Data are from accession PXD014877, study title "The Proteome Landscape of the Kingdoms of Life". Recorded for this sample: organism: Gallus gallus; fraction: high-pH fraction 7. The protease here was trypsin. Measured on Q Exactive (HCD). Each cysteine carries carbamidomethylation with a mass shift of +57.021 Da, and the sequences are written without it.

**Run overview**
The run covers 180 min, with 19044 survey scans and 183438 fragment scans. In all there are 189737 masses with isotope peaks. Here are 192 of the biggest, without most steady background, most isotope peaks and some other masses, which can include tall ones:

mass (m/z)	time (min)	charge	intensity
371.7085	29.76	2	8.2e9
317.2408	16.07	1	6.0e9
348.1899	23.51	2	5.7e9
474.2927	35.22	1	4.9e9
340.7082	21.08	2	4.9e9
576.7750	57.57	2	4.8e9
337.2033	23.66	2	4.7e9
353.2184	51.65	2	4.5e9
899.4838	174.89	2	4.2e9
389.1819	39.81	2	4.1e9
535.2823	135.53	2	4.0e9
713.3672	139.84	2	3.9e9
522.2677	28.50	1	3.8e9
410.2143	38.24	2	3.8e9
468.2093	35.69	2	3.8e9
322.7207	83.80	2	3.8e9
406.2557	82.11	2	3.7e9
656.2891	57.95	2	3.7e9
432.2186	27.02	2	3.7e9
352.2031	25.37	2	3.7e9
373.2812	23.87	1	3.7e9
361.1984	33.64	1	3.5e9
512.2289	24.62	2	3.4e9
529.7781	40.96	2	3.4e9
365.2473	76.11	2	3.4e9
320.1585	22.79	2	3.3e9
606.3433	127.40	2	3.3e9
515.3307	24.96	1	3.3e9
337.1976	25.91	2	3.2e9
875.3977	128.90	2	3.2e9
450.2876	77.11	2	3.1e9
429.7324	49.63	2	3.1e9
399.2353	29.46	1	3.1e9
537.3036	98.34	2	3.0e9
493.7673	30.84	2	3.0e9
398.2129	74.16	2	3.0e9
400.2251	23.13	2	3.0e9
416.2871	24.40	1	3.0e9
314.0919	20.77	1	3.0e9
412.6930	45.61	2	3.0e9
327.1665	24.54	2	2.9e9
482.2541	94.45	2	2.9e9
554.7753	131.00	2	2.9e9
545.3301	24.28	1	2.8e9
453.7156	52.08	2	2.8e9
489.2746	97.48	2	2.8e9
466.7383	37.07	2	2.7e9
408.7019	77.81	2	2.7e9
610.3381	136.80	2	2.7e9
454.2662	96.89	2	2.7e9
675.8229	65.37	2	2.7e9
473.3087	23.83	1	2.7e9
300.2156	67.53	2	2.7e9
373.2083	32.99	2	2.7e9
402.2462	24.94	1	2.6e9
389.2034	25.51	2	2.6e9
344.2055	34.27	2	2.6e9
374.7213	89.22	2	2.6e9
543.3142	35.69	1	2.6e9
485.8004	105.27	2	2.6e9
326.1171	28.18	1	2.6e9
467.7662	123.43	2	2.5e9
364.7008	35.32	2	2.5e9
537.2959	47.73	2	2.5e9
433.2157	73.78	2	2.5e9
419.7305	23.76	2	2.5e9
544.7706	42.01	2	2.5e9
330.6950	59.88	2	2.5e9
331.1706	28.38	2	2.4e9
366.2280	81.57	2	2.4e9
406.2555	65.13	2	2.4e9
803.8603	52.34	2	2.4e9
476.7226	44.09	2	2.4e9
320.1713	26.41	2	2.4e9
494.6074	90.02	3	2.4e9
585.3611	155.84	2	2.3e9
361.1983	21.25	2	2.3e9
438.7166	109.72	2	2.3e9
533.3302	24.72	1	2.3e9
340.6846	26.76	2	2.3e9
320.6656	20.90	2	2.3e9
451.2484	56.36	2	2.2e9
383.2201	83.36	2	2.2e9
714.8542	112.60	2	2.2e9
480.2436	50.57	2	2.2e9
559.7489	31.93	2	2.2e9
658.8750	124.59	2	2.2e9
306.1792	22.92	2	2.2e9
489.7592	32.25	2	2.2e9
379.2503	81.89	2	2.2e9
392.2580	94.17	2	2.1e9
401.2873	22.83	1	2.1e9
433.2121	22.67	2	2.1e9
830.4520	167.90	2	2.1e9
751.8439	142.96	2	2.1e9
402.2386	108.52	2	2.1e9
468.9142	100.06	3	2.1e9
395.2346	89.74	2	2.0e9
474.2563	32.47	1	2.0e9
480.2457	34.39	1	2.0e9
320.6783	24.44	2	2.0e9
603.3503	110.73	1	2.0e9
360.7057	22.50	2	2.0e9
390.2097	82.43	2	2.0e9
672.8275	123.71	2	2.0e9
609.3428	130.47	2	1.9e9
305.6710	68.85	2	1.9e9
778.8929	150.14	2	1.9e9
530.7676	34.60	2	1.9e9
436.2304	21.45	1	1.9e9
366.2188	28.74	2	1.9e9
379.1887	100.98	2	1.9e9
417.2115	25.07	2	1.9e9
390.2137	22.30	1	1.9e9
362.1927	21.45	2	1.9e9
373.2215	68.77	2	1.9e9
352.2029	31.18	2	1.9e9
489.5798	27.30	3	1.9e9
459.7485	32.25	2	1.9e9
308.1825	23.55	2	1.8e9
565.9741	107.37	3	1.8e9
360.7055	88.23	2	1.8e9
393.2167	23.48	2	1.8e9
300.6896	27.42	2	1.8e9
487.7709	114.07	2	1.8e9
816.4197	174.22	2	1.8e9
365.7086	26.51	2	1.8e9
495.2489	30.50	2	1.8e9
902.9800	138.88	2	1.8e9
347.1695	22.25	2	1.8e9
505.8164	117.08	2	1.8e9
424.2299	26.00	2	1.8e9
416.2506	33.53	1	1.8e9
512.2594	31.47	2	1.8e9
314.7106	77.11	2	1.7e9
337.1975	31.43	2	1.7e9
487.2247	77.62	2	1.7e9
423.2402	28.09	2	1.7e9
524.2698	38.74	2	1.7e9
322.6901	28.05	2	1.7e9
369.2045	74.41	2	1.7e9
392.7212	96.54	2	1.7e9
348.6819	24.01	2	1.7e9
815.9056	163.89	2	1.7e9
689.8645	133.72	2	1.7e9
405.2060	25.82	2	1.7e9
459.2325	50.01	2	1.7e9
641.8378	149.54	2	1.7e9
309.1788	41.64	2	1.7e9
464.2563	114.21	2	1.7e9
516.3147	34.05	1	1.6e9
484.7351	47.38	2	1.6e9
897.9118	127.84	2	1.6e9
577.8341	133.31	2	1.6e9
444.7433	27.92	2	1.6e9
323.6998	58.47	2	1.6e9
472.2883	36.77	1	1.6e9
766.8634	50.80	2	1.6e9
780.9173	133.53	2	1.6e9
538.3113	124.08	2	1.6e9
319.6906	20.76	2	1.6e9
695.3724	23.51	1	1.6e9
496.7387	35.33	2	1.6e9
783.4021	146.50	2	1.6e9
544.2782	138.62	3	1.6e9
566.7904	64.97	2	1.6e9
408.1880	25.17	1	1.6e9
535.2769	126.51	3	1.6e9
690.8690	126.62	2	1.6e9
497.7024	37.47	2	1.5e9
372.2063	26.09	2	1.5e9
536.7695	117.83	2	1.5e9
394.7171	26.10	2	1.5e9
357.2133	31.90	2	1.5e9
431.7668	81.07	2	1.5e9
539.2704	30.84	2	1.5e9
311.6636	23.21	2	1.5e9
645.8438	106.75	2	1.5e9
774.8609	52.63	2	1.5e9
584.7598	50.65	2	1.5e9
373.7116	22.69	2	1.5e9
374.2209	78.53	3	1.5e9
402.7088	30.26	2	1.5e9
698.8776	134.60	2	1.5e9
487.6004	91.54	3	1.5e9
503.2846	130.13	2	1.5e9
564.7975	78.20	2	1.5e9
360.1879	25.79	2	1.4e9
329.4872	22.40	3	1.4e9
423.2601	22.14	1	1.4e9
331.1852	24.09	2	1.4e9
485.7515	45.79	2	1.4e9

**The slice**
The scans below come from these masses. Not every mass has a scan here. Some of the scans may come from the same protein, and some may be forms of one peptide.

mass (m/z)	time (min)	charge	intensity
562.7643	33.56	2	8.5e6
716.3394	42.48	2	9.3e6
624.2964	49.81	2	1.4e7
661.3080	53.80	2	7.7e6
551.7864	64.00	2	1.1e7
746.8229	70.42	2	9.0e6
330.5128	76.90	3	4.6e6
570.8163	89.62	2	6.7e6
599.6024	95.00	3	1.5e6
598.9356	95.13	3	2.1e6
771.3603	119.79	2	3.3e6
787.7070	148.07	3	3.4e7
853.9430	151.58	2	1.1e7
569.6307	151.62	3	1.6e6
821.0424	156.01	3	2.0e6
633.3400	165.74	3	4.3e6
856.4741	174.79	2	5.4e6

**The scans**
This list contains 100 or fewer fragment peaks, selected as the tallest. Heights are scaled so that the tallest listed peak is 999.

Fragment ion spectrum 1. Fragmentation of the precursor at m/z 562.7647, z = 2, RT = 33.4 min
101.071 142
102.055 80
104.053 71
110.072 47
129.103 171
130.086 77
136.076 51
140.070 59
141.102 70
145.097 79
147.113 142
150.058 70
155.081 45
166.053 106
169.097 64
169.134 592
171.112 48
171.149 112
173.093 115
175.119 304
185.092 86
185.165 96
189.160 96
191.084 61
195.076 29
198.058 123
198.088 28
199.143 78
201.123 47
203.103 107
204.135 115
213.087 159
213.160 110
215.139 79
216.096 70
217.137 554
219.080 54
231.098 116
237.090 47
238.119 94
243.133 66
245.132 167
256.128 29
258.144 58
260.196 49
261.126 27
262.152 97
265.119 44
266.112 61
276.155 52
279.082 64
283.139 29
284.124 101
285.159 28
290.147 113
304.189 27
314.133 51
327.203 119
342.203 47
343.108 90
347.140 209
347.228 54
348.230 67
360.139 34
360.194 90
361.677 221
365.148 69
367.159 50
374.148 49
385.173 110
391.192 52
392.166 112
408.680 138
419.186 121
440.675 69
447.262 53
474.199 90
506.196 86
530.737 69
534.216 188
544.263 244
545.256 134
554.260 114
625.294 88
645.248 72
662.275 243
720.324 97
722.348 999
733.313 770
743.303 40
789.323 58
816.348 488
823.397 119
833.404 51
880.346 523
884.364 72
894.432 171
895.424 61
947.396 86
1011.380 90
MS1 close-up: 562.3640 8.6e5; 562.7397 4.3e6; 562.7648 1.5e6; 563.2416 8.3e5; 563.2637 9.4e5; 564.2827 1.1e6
Interpreted peaks:
y1	175.119
y2	262.152
y3	391.192
y4	554.260
y5	625.294
y6	722.348
y6²⁺	361.677
y7	823.397
y8	894.432
b2	231.098
b2-H2O	213.087
b3-H2O	284.124
b4-H2O	385.173
a1	102.055
a2	203.103
Imm-Y	136.076
Candidates, best first:
1) ETATPAYESR [near certain]

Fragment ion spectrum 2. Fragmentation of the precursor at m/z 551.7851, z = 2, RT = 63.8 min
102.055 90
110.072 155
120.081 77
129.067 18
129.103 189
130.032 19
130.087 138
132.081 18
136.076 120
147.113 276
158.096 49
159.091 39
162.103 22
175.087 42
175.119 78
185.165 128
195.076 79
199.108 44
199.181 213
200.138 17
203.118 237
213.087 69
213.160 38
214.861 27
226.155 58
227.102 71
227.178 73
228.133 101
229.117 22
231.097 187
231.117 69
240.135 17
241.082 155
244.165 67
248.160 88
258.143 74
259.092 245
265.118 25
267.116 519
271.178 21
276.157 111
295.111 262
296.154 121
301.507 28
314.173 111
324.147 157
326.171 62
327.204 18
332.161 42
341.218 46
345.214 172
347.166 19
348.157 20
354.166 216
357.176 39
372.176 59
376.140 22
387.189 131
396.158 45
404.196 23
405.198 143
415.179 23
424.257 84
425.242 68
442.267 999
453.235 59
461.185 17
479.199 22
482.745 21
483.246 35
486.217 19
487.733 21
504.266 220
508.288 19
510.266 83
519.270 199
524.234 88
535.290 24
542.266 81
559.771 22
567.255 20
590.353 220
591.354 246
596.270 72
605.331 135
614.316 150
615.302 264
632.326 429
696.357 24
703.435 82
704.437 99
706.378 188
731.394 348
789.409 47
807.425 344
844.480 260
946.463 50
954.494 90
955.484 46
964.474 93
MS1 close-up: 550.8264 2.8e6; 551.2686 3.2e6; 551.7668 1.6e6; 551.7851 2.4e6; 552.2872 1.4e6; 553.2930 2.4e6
Interpreted peaks:
y1	147.113
y2	276.157
y3	405.198
y4	504.266
y5	632.326
y6	731.394
y7	844.480
b2	259.092
b3	372.176
y1-H2O	129.103
y1-NH3	130.087
y2-H2O	258.143
y3-H2O	387.189
y5-H2O	614.316
y5-NH3	615.302
b2-H2O	241.082
b3-H2O	354.166
b4-H2O	453.235
a1	102.055
a2	231.097
VQV internal	327.204
LVQ internal	341.218
QVE internal	357.176
QVEE internal	486.217
Candidates, best first:
1) EELVQVEEK [near certain]
Apparently also in the isolation window: M[Oxidation]FTTYPPTK [z=2] - y2 248.160, b2 295.111, y3 345.214, b3 396.158, y4 442.267, y5 605.331, y6 706.378, y7 807.425, y8 954.494

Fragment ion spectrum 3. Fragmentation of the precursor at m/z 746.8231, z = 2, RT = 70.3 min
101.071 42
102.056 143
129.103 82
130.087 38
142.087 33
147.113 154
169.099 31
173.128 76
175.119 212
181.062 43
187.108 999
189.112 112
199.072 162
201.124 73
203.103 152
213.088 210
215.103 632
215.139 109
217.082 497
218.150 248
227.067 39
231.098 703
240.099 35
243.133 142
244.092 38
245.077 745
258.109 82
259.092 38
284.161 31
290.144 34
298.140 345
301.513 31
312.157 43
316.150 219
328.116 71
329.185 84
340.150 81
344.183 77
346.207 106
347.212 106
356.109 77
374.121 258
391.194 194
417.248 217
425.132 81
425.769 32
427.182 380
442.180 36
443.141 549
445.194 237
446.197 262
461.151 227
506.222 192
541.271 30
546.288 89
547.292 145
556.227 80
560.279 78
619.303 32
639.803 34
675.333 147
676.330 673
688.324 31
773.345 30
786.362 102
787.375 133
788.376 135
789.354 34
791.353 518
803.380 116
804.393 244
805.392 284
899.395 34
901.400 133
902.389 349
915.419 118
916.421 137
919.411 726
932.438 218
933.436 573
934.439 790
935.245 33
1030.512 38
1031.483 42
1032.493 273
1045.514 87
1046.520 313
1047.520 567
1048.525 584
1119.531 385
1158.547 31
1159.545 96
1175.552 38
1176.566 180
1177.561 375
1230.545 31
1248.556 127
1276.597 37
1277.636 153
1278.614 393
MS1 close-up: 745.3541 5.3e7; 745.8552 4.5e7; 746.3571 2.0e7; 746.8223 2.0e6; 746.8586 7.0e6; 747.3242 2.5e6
Interpreted peaks:
y1	175.119
y2	290.144
y3	391.194
y4	506.222
y5	619.303
y6	676.330
y7	791.353
y8	919.411
y9	1032.493
y10	1119.531
y11	1248.556
b2	245.077
b3	374.121
b4	461.151
y7-H2O	773.345
y8-H2O	901.400
y8-NH3	902.389
y11-H2O	1230.545
b2-H2O	227.067
b3-H2O	356.109
b4-H2O	443.141
b5-H2O	556.227
a2	217.082
SIQ internal	329.185
Imm-Q	101.071
Imm-E	102.056
Candidates, best first:
1) DEESIQDGLDTDR [near certain]
Apparently also in the isolation window: DVTEIEQEEAQAK [z=2] - y1 147.113, b2 215.103, y2 218.150, b3 316.150, y3 346.207, y4 417.248, b4 445.194, y5 546.288, y6 675.333, y8 932.438, y9 1045.514

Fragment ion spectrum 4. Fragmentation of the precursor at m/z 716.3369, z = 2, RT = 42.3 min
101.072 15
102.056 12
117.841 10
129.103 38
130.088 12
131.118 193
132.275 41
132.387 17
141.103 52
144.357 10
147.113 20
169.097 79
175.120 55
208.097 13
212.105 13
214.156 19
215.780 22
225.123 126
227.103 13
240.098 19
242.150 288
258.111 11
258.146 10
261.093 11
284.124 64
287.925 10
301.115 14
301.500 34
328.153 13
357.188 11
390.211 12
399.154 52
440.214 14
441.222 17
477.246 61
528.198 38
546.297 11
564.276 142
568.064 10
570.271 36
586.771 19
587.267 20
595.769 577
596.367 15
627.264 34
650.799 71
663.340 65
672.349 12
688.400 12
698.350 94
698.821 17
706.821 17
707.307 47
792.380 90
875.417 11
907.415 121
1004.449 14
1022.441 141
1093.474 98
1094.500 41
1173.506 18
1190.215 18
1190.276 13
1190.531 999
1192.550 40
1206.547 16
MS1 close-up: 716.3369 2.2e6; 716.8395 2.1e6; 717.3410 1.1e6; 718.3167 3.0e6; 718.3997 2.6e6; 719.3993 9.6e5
Interpreted peaks:
y1	175.120
y3	390.211
y4	477.246
y5	564.276
y6	663.340
y7	792.380
y8	907.415
y9	1022.441
y10	1093.474
y11	1190.531
y11²⁺	595.769
b2	242.150
y11-NH3	1173.506
y11-H2O²⁺	586.771
y12-H2O²⁺	650.799
b2-NH3	225.123
a2	214.156
PA-CO internal	141.103
PA internal	169.097
PAD internal	284.124
PADD internal	399.154
PADDE internal	528.198
PADDEV internal	627.264
Imm-Q	101.072
Imm-E	102.056
y11-H2O²⁺ isotope	587.267
Candidates, best first:
1) IQPADDEVSSSQR [near certain]

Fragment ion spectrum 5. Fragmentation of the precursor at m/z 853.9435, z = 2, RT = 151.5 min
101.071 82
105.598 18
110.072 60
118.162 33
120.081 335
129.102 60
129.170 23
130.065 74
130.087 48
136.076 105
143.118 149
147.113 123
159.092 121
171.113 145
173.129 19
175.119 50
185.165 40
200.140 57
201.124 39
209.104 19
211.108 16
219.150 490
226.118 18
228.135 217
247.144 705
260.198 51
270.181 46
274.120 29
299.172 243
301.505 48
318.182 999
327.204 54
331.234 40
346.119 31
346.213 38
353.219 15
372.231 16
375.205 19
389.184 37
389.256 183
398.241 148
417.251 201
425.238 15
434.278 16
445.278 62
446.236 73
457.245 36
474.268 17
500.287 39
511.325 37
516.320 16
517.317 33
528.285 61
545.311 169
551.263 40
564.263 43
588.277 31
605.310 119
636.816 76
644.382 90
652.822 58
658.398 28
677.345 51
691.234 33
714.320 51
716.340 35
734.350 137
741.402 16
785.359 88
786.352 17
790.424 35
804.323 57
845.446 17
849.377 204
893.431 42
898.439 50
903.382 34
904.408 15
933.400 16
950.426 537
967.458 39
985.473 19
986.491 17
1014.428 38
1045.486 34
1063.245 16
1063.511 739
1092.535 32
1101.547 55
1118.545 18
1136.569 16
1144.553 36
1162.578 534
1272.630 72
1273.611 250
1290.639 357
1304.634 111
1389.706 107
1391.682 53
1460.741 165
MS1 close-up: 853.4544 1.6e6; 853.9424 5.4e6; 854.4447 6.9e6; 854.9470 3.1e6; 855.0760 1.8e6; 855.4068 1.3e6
Interpreted peaks:
y1	147.113
y2	260.198
y3	331.234
y4	445.278
y5	605.310
y6	734.350
y7	849.377
y8	950.426
y9	1063.511
y10	1162.578
y11	1290.639
y12	1389.706
y13	1460.741
b2	247.144
b3	318.182
b4	417.251
b5	545.311
b6	644.382
y1-H2O	129.102
y1-NH3	130.087
y5-NH3	588.277
y6-H2O	716.340
y8-NH3	933.400
y11-H2O	1272.630
y11-NH3	1273.611
y11-H2O²⁺	636.816
b5-NH3	528.285
a2	219.150
a4	389.256
a5	517.317
VA-CO internal	143.118
VA internal	171.113
VQ-CO internal	200.140
VQ internal	228.135
VAV internal	270.181
AVQ internal	299.172
VQV internal	327.204
CNA internal	346.119
VAVQ internal	398.241
Imm-Q	101.071
Imm-F	120.081
Candidates, best first:
1) FVAVQVLTDECNALK [near certain]
Apparently also in the isolation window: AHDGGIYAISWSPDSSQLLSASGDK [z=3] - b2 209.104, y6 564.263, y7 677.345, b7 714.320, b8 785.359, b9 898.439, b10 985.473, y13 1304.634

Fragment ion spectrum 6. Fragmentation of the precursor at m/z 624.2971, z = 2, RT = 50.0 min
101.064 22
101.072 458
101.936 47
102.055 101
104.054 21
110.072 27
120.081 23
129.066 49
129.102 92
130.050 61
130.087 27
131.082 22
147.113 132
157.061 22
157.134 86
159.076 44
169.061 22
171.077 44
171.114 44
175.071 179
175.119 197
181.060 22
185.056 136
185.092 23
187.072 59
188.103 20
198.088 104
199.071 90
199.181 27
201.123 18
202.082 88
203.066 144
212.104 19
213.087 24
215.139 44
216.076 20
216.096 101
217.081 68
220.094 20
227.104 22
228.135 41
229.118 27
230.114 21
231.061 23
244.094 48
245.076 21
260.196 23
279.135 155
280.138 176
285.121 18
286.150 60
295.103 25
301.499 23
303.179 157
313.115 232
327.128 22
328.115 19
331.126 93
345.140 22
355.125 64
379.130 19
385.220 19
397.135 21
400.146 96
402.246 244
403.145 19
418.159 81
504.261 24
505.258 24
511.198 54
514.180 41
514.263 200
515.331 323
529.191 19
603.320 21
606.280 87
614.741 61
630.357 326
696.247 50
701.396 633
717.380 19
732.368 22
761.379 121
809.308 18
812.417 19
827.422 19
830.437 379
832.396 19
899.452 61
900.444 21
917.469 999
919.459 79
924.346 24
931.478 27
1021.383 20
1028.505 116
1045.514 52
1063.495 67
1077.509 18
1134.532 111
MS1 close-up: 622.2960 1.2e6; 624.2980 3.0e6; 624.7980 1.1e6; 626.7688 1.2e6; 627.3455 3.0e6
Interpreted peaks:
y1	175.119
y2	303.179
y3	402.246
y4	515.331
y5	630.357
y6	701.396
y7	830.437
y8	917.469
b2	203.066
b3	331.126
b4	418.159
y2-NH3	286.150
y3-NH3	385.220
y8-H2O	899.452
y8-NH3	900.444
y9-NH3	1028.505
y9-H2O²⁺	514.263
b2-H2O	185.056
b3-H2O	313.115
b4-H2O	400.146
b5-H2O	529.191
a2	175.071
AD-CO internal	159.076
AD internal	187.072
SE-H2O internal	199.071
DI-CO internal	201.123
SE internal	217.081
VQ internal	228.135
DI internal	229.118
QSE-H2O internal	327.128
QSE internal	345.140
SEAD internal	403.145
Imm-Q	101.072
Imm-E	102.055
Candidates, best first:
1) DSQSEADIVQR [near certain]

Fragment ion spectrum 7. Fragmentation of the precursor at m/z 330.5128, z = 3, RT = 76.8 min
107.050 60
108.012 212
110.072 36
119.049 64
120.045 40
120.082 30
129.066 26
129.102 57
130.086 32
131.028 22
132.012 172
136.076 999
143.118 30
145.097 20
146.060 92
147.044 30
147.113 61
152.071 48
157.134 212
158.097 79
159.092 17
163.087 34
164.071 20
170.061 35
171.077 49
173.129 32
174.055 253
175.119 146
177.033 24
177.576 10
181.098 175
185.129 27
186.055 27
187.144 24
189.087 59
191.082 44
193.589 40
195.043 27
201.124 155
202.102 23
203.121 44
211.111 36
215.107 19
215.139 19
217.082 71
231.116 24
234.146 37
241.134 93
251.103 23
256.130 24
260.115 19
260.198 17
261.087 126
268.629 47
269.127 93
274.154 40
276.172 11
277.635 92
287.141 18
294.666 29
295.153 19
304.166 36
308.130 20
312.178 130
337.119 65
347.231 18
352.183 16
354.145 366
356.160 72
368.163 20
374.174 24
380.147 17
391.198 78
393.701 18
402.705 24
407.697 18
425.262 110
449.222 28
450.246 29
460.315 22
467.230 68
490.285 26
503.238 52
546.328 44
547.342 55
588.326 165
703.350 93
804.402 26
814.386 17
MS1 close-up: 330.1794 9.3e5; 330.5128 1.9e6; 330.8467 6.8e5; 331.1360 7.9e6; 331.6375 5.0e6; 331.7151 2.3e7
Interpreted peaks:
y1	175.119
y2	312.178
y3	425.262
y4	588.326
y4²⁺	294.666
y5	703.350
y5²⁺	352.183
y6	804.402
y6²⁺	402.705
b2	185.129
y2-NH3	295.153
y6-H2O²⁺	393.701
y7-H2O²⁺	450.246
a2	157.134
TDY internal	380.147
Imm-H	110.072
Imm-Y	136.076
Candidates, best first:
1) ALTDYIHR with an M+1 precursor [near certain]

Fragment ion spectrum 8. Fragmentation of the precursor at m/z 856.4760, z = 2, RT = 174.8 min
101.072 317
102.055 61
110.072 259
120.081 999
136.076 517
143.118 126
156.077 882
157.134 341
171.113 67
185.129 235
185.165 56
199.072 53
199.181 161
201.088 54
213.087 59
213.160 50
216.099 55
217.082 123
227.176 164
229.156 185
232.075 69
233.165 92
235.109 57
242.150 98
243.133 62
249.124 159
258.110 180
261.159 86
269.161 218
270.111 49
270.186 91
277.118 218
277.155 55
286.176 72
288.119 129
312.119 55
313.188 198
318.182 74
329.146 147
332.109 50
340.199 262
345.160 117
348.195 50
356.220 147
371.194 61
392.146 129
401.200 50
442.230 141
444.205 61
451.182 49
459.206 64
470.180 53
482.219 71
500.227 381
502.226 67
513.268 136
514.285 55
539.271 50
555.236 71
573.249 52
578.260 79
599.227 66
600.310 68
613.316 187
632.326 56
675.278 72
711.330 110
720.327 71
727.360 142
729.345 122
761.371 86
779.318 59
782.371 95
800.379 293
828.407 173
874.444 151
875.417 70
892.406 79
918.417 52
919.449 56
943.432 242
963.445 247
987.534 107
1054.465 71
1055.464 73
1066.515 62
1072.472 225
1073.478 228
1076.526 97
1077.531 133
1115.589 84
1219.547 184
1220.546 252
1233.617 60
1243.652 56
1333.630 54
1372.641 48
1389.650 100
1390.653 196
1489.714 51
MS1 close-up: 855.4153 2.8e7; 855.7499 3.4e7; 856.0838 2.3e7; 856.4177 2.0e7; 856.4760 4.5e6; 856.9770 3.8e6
Interpreted peaks:
y5	632.326
y6	761.371
y7	874.444
y8	987.534
y9	1115.589
y10	1243.652
b2	227.176
b3	356.220
y10-H2O²⁺	613.316
a2	199.181
Imm-Q	101.072
Imm-E	102.055
Candidates, best first:
1) LLELQQLLEEVQEK [very likely]

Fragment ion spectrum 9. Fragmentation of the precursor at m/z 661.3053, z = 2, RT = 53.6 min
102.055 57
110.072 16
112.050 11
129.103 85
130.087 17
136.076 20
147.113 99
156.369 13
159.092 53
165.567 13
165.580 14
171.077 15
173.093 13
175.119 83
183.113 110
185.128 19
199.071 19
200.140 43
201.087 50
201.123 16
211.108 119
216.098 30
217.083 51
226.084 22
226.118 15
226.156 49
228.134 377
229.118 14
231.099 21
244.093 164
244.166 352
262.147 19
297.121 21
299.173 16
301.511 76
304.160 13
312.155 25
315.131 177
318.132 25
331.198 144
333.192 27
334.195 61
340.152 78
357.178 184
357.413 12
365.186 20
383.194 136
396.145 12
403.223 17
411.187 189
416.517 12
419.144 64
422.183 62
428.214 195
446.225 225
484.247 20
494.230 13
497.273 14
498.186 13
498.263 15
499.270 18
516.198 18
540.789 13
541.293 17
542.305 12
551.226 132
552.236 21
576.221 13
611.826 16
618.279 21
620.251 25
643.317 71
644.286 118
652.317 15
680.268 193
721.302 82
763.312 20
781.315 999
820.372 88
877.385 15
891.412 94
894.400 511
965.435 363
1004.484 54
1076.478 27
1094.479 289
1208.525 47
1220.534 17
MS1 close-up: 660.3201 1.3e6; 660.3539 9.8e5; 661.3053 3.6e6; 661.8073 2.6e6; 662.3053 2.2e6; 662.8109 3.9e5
Interpreted peaks:
y1	175.119
y3	422.183
y4	551.226
y5	680.268
y6	781.315
y7	894.400
y8	965.435
y9	1094.479
y10	1208.525
b2	228.134
b3	357.178
b4	428.214
y6-H2O	763.312
y9-H2O	1076.478
b2-NH3	211.108
b3-NH3	340.152
b4-NH3	411.187
a2	200.140
EA-CO internal	173.093
AI internal	185.128
EA internal	201.087
NE-CO internal	216.098
NE-H2O internal	226.084
TE internal	231.099
NE internal	244.093
NEA-H2O internal	297.121
NEA internal	315.131
Imm-E	102.055
Candidates, best first:
1) LNEAITEECSR [near certain]

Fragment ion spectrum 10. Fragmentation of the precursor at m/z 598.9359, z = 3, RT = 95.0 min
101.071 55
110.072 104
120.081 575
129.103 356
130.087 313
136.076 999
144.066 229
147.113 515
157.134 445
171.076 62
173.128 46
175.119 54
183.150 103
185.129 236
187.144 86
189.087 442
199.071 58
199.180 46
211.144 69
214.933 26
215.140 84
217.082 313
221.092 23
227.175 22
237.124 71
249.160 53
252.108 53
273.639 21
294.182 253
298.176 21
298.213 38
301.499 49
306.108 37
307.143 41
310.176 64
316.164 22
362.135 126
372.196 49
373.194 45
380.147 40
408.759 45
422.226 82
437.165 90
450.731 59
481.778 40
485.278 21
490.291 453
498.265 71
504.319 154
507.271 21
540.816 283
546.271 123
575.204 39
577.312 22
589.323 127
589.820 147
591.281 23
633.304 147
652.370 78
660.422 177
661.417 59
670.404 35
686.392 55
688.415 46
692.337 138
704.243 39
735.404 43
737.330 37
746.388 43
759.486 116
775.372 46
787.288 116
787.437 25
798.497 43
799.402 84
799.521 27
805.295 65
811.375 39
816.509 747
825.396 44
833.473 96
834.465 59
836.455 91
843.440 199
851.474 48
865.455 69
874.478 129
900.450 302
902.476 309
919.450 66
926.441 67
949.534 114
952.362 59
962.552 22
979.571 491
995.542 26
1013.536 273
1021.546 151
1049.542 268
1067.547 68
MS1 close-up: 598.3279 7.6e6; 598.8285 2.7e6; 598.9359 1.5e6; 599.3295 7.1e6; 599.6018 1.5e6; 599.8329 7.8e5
Interpreted peaks:
y1	147.113
y2	307.143
y5	546.271
y5²⁺	273.639
y6	633.304
y7	746.388
y8	843.440
y8²⁺	422.226
b2	252.108
b4	575.204
b5	704.243
b6	805.295
b7	952.362
y1-H2O	129.103
y1-NH3	130.087
b6-H2O	787.288
PLS internal	298.176
Imm-H	110.072
Imm-F	120.081
Imm-Y	136.076
Candidates, best first:
1) HNYCETFPLSPAACK [near certain]
Apparently also in the isolation window: DTYGVRPLFK [z=2] - b2 217.082, y2 294.182, b3 380.147, b4 437.165, y4 504.319, y5 660.422, b6 692.337, y6 759.486, y7 816.509, b8 902.476, y8 979.571, b9 1049.542

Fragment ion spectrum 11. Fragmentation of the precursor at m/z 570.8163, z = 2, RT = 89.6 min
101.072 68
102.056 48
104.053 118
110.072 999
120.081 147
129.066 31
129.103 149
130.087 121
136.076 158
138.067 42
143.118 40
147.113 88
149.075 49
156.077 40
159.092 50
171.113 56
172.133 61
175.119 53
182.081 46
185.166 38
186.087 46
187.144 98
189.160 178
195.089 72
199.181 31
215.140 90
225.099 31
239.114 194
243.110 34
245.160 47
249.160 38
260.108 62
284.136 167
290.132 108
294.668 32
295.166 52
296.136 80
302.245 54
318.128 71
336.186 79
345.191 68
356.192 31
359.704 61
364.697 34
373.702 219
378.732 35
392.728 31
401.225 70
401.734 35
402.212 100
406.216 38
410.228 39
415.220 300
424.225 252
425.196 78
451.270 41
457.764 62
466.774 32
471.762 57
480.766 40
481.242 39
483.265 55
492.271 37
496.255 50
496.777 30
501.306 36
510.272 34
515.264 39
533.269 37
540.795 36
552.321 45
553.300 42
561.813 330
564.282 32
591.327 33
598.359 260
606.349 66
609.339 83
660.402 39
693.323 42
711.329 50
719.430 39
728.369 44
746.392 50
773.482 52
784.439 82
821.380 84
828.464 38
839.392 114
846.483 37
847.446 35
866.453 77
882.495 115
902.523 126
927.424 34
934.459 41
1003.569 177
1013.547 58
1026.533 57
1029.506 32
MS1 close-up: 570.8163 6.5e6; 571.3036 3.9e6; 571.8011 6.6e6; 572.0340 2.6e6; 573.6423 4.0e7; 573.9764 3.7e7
Interpreted peaks:
y1	147.113
y8	902.523
y9	1003.569
b2	239.114
b4	481.242
y1-H2O	129.103
y1-NH3	130.087
b5-H2O	564.282
prec-H2O²⁺	561.813
Imm-E	102.056
Imm-H	110.072
Candidates, best first:
1) HTLETVLAEK [toss-up]

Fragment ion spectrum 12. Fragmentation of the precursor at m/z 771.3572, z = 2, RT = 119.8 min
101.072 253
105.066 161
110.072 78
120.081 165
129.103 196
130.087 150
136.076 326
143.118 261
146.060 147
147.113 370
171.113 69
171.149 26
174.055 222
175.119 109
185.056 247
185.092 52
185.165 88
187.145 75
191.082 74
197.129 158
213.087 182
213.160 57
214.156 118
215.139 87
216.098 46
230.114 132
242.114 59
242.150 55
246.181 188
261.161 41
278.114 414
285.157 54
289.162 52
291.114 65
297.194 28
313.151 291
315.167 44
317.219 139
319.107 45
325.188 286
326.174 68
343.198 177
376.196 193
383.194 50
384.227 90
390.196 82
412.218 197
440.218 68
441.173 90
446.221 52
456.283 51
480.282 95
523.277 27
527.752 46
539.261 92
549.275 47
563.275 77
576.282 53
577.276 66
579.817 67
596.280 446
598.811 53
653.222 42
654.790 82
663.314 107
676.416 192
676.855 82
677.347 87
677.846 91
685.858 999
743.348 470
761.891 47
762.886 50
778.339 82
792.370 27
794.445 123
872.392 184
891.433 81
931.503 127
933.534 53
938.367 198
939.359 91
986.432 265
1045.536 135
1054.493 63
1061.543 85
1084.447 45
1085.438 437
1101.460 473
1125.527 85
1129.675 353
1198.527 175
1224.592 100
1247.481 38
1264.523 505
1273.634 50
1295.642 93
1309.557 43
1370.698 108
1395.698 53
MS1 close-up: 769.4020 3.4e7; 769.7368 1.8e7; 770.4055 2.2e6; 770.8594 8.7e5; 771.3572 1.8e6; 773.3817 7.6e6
Interpreted peaks:
y1	147.113
y3	390.196
y4	576.282
y5	663.314
y6	778.339
y7	938.367
y8	1085.438
y9	1198.527
b2	215.139
b3	343.198
b4	456.283
y1-H2O	129.103
y1-NH3	130.087
y10-NH3	1309.557
y10-H2O²⁺	654.790
b2-H2O	197.129
b3-H2O	325.188
b3-NH3	326.174
a2	187.145
Imm-Q	101.072
Imm-F	120.081
Candidates, best first:
1) LTQIFCDSWNEK with an M+1 precursor [near certain]

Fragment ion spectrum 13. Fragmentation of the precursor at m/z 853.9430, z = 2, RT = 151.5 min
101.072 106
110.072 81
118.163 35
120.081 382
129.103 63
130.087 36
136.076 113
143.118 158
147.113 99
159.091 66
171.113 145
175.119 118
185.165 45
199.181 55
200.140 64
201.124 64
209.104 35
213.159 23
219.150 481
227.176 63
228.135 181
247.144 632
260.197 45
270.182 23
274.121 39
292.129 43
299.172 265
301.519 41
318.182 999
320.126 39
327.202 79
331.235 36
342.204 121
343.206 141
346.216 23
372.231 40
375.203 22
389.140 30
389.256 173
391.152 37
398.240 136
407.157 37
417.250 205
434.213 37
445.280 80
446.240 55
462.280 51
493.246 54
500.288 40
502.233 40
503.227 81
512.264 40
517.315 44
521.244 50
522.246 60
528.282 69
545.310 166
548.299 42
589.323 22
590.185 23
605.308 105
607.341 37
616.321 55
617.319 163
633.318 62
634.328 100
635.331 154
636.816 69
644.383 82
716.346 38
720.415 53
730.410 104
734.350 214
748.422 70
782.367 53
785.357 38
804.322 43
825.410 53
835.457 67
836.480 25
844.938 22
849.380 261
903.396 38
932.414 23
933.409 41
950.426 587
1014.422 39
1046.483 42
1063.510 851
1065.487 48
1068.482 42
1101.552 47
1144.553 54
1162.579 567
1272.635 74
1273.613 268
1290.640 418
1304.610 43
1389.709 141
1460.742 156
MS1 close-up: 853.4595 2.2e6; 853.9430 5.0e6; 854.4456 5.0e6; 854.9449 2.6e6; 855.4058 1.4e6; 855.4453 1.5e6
The same precursor as scan 5 and at about the same time. Shared peaks include that scan's y6, y7, y8, y9, y10, y11, y12 and y13.
Interpreted peaks:
y1	147.113
y2	260.197
y3	331.235
y4	445.280
y5	605.308
y6	734.350
y7	849.380
y8	950.426
y9	1063.510
y10	1162.579
y11	1290.640
y12	1389.709
y13	1460.742
b2	247.144
b3	318.182
b4	417.250
b5	545.310
b6	644.383
y1-H2O	129.103
y1-NH3	130.087
y6-H2O	716.346
y8-H2O	932.414
y9-NH3	1046.483
y11-H2O	1272.635
y11-NH3	1273.613
y11-H2O²⁺	636.816
b5-NH3	528.282
a2	219.150
a4	389.256
a5	517.315
prec-H2O²⁺	844.938
VA-CO internal	143.118
VA internal	171.113
VL-CO internal	185.165
VQ-CO internal	200.140
VL internal	213.159
VQ internal	228.135
VAV internal	270.182
AVQ internal	299.172
VQV internal	327.202
VAVQ internal	398.240
Imm-Q	101.072
Imm-F	120.081
Candidates, best first:
1) FVAVQVLTDECNALK [near certain]

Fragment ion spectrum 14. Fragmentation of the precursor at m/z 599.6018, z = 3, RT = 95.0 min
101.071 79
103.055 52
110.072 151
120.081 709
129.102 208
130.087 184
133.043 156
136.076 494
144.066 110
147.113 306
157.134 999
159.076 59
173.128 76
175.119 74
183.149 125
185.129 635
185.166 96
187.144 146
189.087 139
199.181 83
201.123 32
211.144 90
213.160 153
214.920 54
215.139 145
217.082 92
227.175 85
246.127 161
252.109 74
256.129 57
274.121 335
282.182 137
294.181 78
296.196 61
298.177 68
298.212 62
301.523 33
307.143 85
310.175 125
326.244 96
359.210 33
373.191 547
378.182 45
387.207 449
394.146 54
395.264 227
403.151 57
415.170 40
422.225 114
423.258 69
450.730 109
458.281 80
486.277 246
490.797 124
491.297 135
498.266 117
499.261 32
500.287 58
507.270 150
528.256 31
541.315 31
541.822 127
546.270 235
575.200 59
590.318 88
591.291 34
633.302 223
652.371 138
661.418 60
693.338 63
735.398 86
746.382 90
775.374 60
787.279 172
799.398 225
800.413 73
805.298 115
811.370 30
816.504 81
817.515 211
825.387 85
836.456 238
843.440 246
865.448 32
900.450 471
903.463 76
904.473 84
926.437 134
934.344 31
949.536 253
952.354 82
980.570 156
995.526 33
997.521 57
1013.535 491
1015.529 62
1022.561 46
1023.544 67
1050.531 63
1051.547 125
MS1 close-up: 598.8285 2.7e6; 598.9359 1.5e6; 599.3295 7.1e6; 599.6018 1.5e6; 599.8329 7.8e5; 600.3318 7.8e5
Interpreted peaks:
y1	147.113
y2	307.143
y3	378.182
y5	546.270
y6	633.302
y7	746.382
y8	843.440
y8²⁺	422.225
b2	252.109
b3	415.170
b4	575.200
b6	805.298
b6²⁺	403.151
b7	952.354
y1-H2O	129.102
y1-NH3	130.087
b6-H2O	787.279
b6-H2O²⁺	394.146
b7-H2O	934.344
SPA internal	256.129
PLS internal	298.177
Imm-H	110.072
Imm-F	120.081
Imm-C(cam)	133.043
Imm-Y	136.076
Candidates, best first:
1) HNYCETFPLSPAACK with an M+2 precursor [very likely]

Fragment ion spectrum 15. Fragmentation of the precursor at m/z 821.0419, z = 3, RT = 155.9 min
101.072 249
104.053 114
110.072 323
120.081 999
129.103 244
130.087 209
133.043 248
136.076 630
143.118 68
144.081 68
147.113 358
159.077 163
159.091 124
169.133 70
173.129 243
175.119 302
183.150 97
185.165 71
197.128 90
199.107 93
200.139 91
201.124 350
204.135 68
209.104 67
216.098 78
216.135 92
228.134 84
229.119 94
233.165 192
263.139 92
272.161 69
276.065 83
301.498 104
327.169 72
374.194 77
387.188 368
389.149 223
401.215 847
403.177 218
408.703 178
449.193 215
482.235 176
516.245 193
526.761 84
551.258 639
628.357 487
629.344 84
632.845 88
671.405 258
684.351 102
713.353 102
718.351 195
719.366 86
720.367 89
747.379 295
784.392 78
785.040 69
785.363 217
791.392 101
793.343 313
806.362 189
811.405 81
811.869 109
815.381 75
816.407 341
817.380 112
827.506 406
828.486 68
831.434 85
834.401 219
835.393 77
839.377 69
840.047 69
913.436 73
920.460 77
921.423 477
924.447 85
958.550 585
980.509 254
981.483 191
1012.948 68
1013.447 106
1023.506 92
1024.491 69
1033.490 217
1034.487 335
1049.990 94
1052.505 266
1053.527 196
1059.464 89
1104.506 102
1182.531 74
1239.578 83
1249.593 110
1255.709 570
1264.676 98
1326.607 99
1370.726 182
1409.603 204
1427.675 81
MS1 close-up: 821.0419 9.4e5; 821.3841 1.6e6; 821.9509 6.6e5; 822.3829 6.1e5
Interpreted peaks:
y1	175.119
y3	401.215
y4	516.245
y6	793.343
y7	921.423
y8	1034.487
y10	1249.593
y11	1409.603
y17²⁺	1012.948
b2	209.104
b5	551.258
b7	747.379
b7²⁺	374.194
b8	834.401
b9	981.483
b10	1052.505
b10²⁺	526.761
b8-H2O	816.407
b8-NH3	817.380
b8-H2O²⁺	408.703
b9-H2O²⁺	482.235
prec-NH3³⁺	815.381
Imm-Q	101.072
Imm-H	110.072
Imm-F	120.081
Imm-C(cam)	133.043
Imm-Y	136.076
y17²⁺ isotope	1013.447
Candidates, best first:
1) HADLNPVSFACSQLQNYDPER [near certain]

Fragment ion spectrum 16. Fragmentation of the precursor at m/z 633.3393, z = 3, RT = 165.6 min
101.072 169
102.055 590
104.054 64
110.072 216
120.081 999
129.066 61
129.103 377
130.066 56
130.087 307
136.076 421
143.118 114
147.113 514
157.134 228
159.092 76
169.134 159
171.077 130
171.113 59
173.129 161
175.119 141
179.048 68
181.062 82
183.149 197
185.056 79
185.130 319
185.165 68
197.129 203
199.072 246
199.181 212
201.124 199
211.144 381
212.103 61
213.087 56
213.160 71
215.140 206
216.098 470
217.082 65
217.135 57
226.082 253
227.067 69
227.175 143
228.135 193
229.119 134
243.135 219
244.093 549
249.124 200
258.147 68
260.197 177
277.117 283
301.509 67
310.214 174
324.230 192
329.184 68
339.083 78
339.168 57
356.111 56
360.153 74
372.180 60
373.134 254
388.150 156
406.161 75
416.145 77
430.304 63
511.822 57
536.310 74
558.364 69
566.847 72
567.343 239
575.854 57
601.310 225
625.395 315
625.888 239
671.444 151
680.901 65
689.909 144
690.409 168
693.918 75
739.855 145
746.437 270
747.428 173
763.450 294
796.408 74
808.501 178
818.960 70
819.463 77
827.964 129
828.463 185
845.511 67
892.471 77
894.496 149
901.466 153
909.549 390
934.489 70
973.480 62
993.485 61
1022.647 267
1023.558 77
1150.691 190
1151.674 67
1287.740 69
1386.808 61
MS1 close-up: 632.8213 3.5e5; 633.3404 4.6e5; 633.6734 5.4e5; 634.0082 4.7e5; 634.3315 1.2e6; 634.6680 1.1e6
Interpreted peaks:
y1	147.113
y2	260.197
y4	430.304
y5	558.364
y6	671.444
y7	808.501
y8	909.549
y9	1022.647
y9²⁺	511.822
y10	1150.691
y10²⁺	575.854
y11²⁺	625.395
y12²⁺	689.909
y13²⁺	763.450
y14²⁺	827.964
y15²⁺	892.471
b2	244.093
b3	373.134
y1-H2O	129.103
y1-NH3	130.087
y10-H2O²⁺	566.847
y10-NH3²⁺	567.343
y12-H2O²⁺	680.901
y14-H2O²⁺	818.960
y14-NH3²⁺	819.463
b2-H2O	226.082
b2-NH3	227.067
b3-NH3	356.111
a2	216.098
EEF-H2O internal	388.150
EEF internal	406.161
Imm-Q	101.072
Imm-E	102.055
Imm-H	110.072
Imm-F	120.081
y12²⁺ isotope	690.409
y14²⁺ isotope	828.463
Candidates, best first:
1) NEEFEVQITHLQGLIK [near certain]

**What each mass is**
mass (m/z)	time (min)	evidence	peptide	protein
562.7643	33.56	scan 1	ETATPAYESR	a variant or close relative of AKAP9
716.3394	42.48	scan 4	IQPADDEVSSSQR	AKAP9
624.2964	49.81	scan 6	DSQSEADIVQR	AKAP9
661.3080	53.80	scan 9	LNEAITEECSR	AKAP9
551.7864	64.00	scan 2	EELVQVEEK	AKAP9
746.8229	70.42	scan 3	DEESIQDGLDTDR	AKAP9
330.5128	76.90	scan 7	ALTDYIHR with an M+1 precursor	AKAP9
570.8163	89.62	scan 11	HTLETVLAEK (uncertain)	AKAP9, if the peptide is right
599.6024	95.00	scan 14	HNYCETFPLSPAACK with an M+2 precursor	JMJD6
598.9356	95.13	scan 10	HNYCETFPLSPAACK	JMJD6
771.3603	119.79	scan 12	LTQIFCDSWNEK with an M+1 precursor	AKAP9
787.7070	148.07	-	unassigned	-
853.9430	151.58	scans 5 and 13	FVAVQVLTDECNALK	AKAP9
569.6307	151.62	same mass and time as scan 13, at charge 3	FVAVQVLTDECNALK	AKAP9
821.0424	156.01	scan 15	HADLNPVSFACSQLQNYDPER	AKAP9
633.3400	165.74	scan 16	NEEFEVQITHLQGLIK	AKAP9
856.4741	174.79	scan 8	LLELQQLLEEVQEK	AKAP9

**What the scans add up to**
- Scans 1, 2, 3, 4, 5, 6, 7, 8, 9, 12, 13, 15 and 16: 12 peptides of A-kinase anchoring protein 9 (AKAP9, A0A8V0XKR6) or of its close relatives. Scan 11 may belong here too.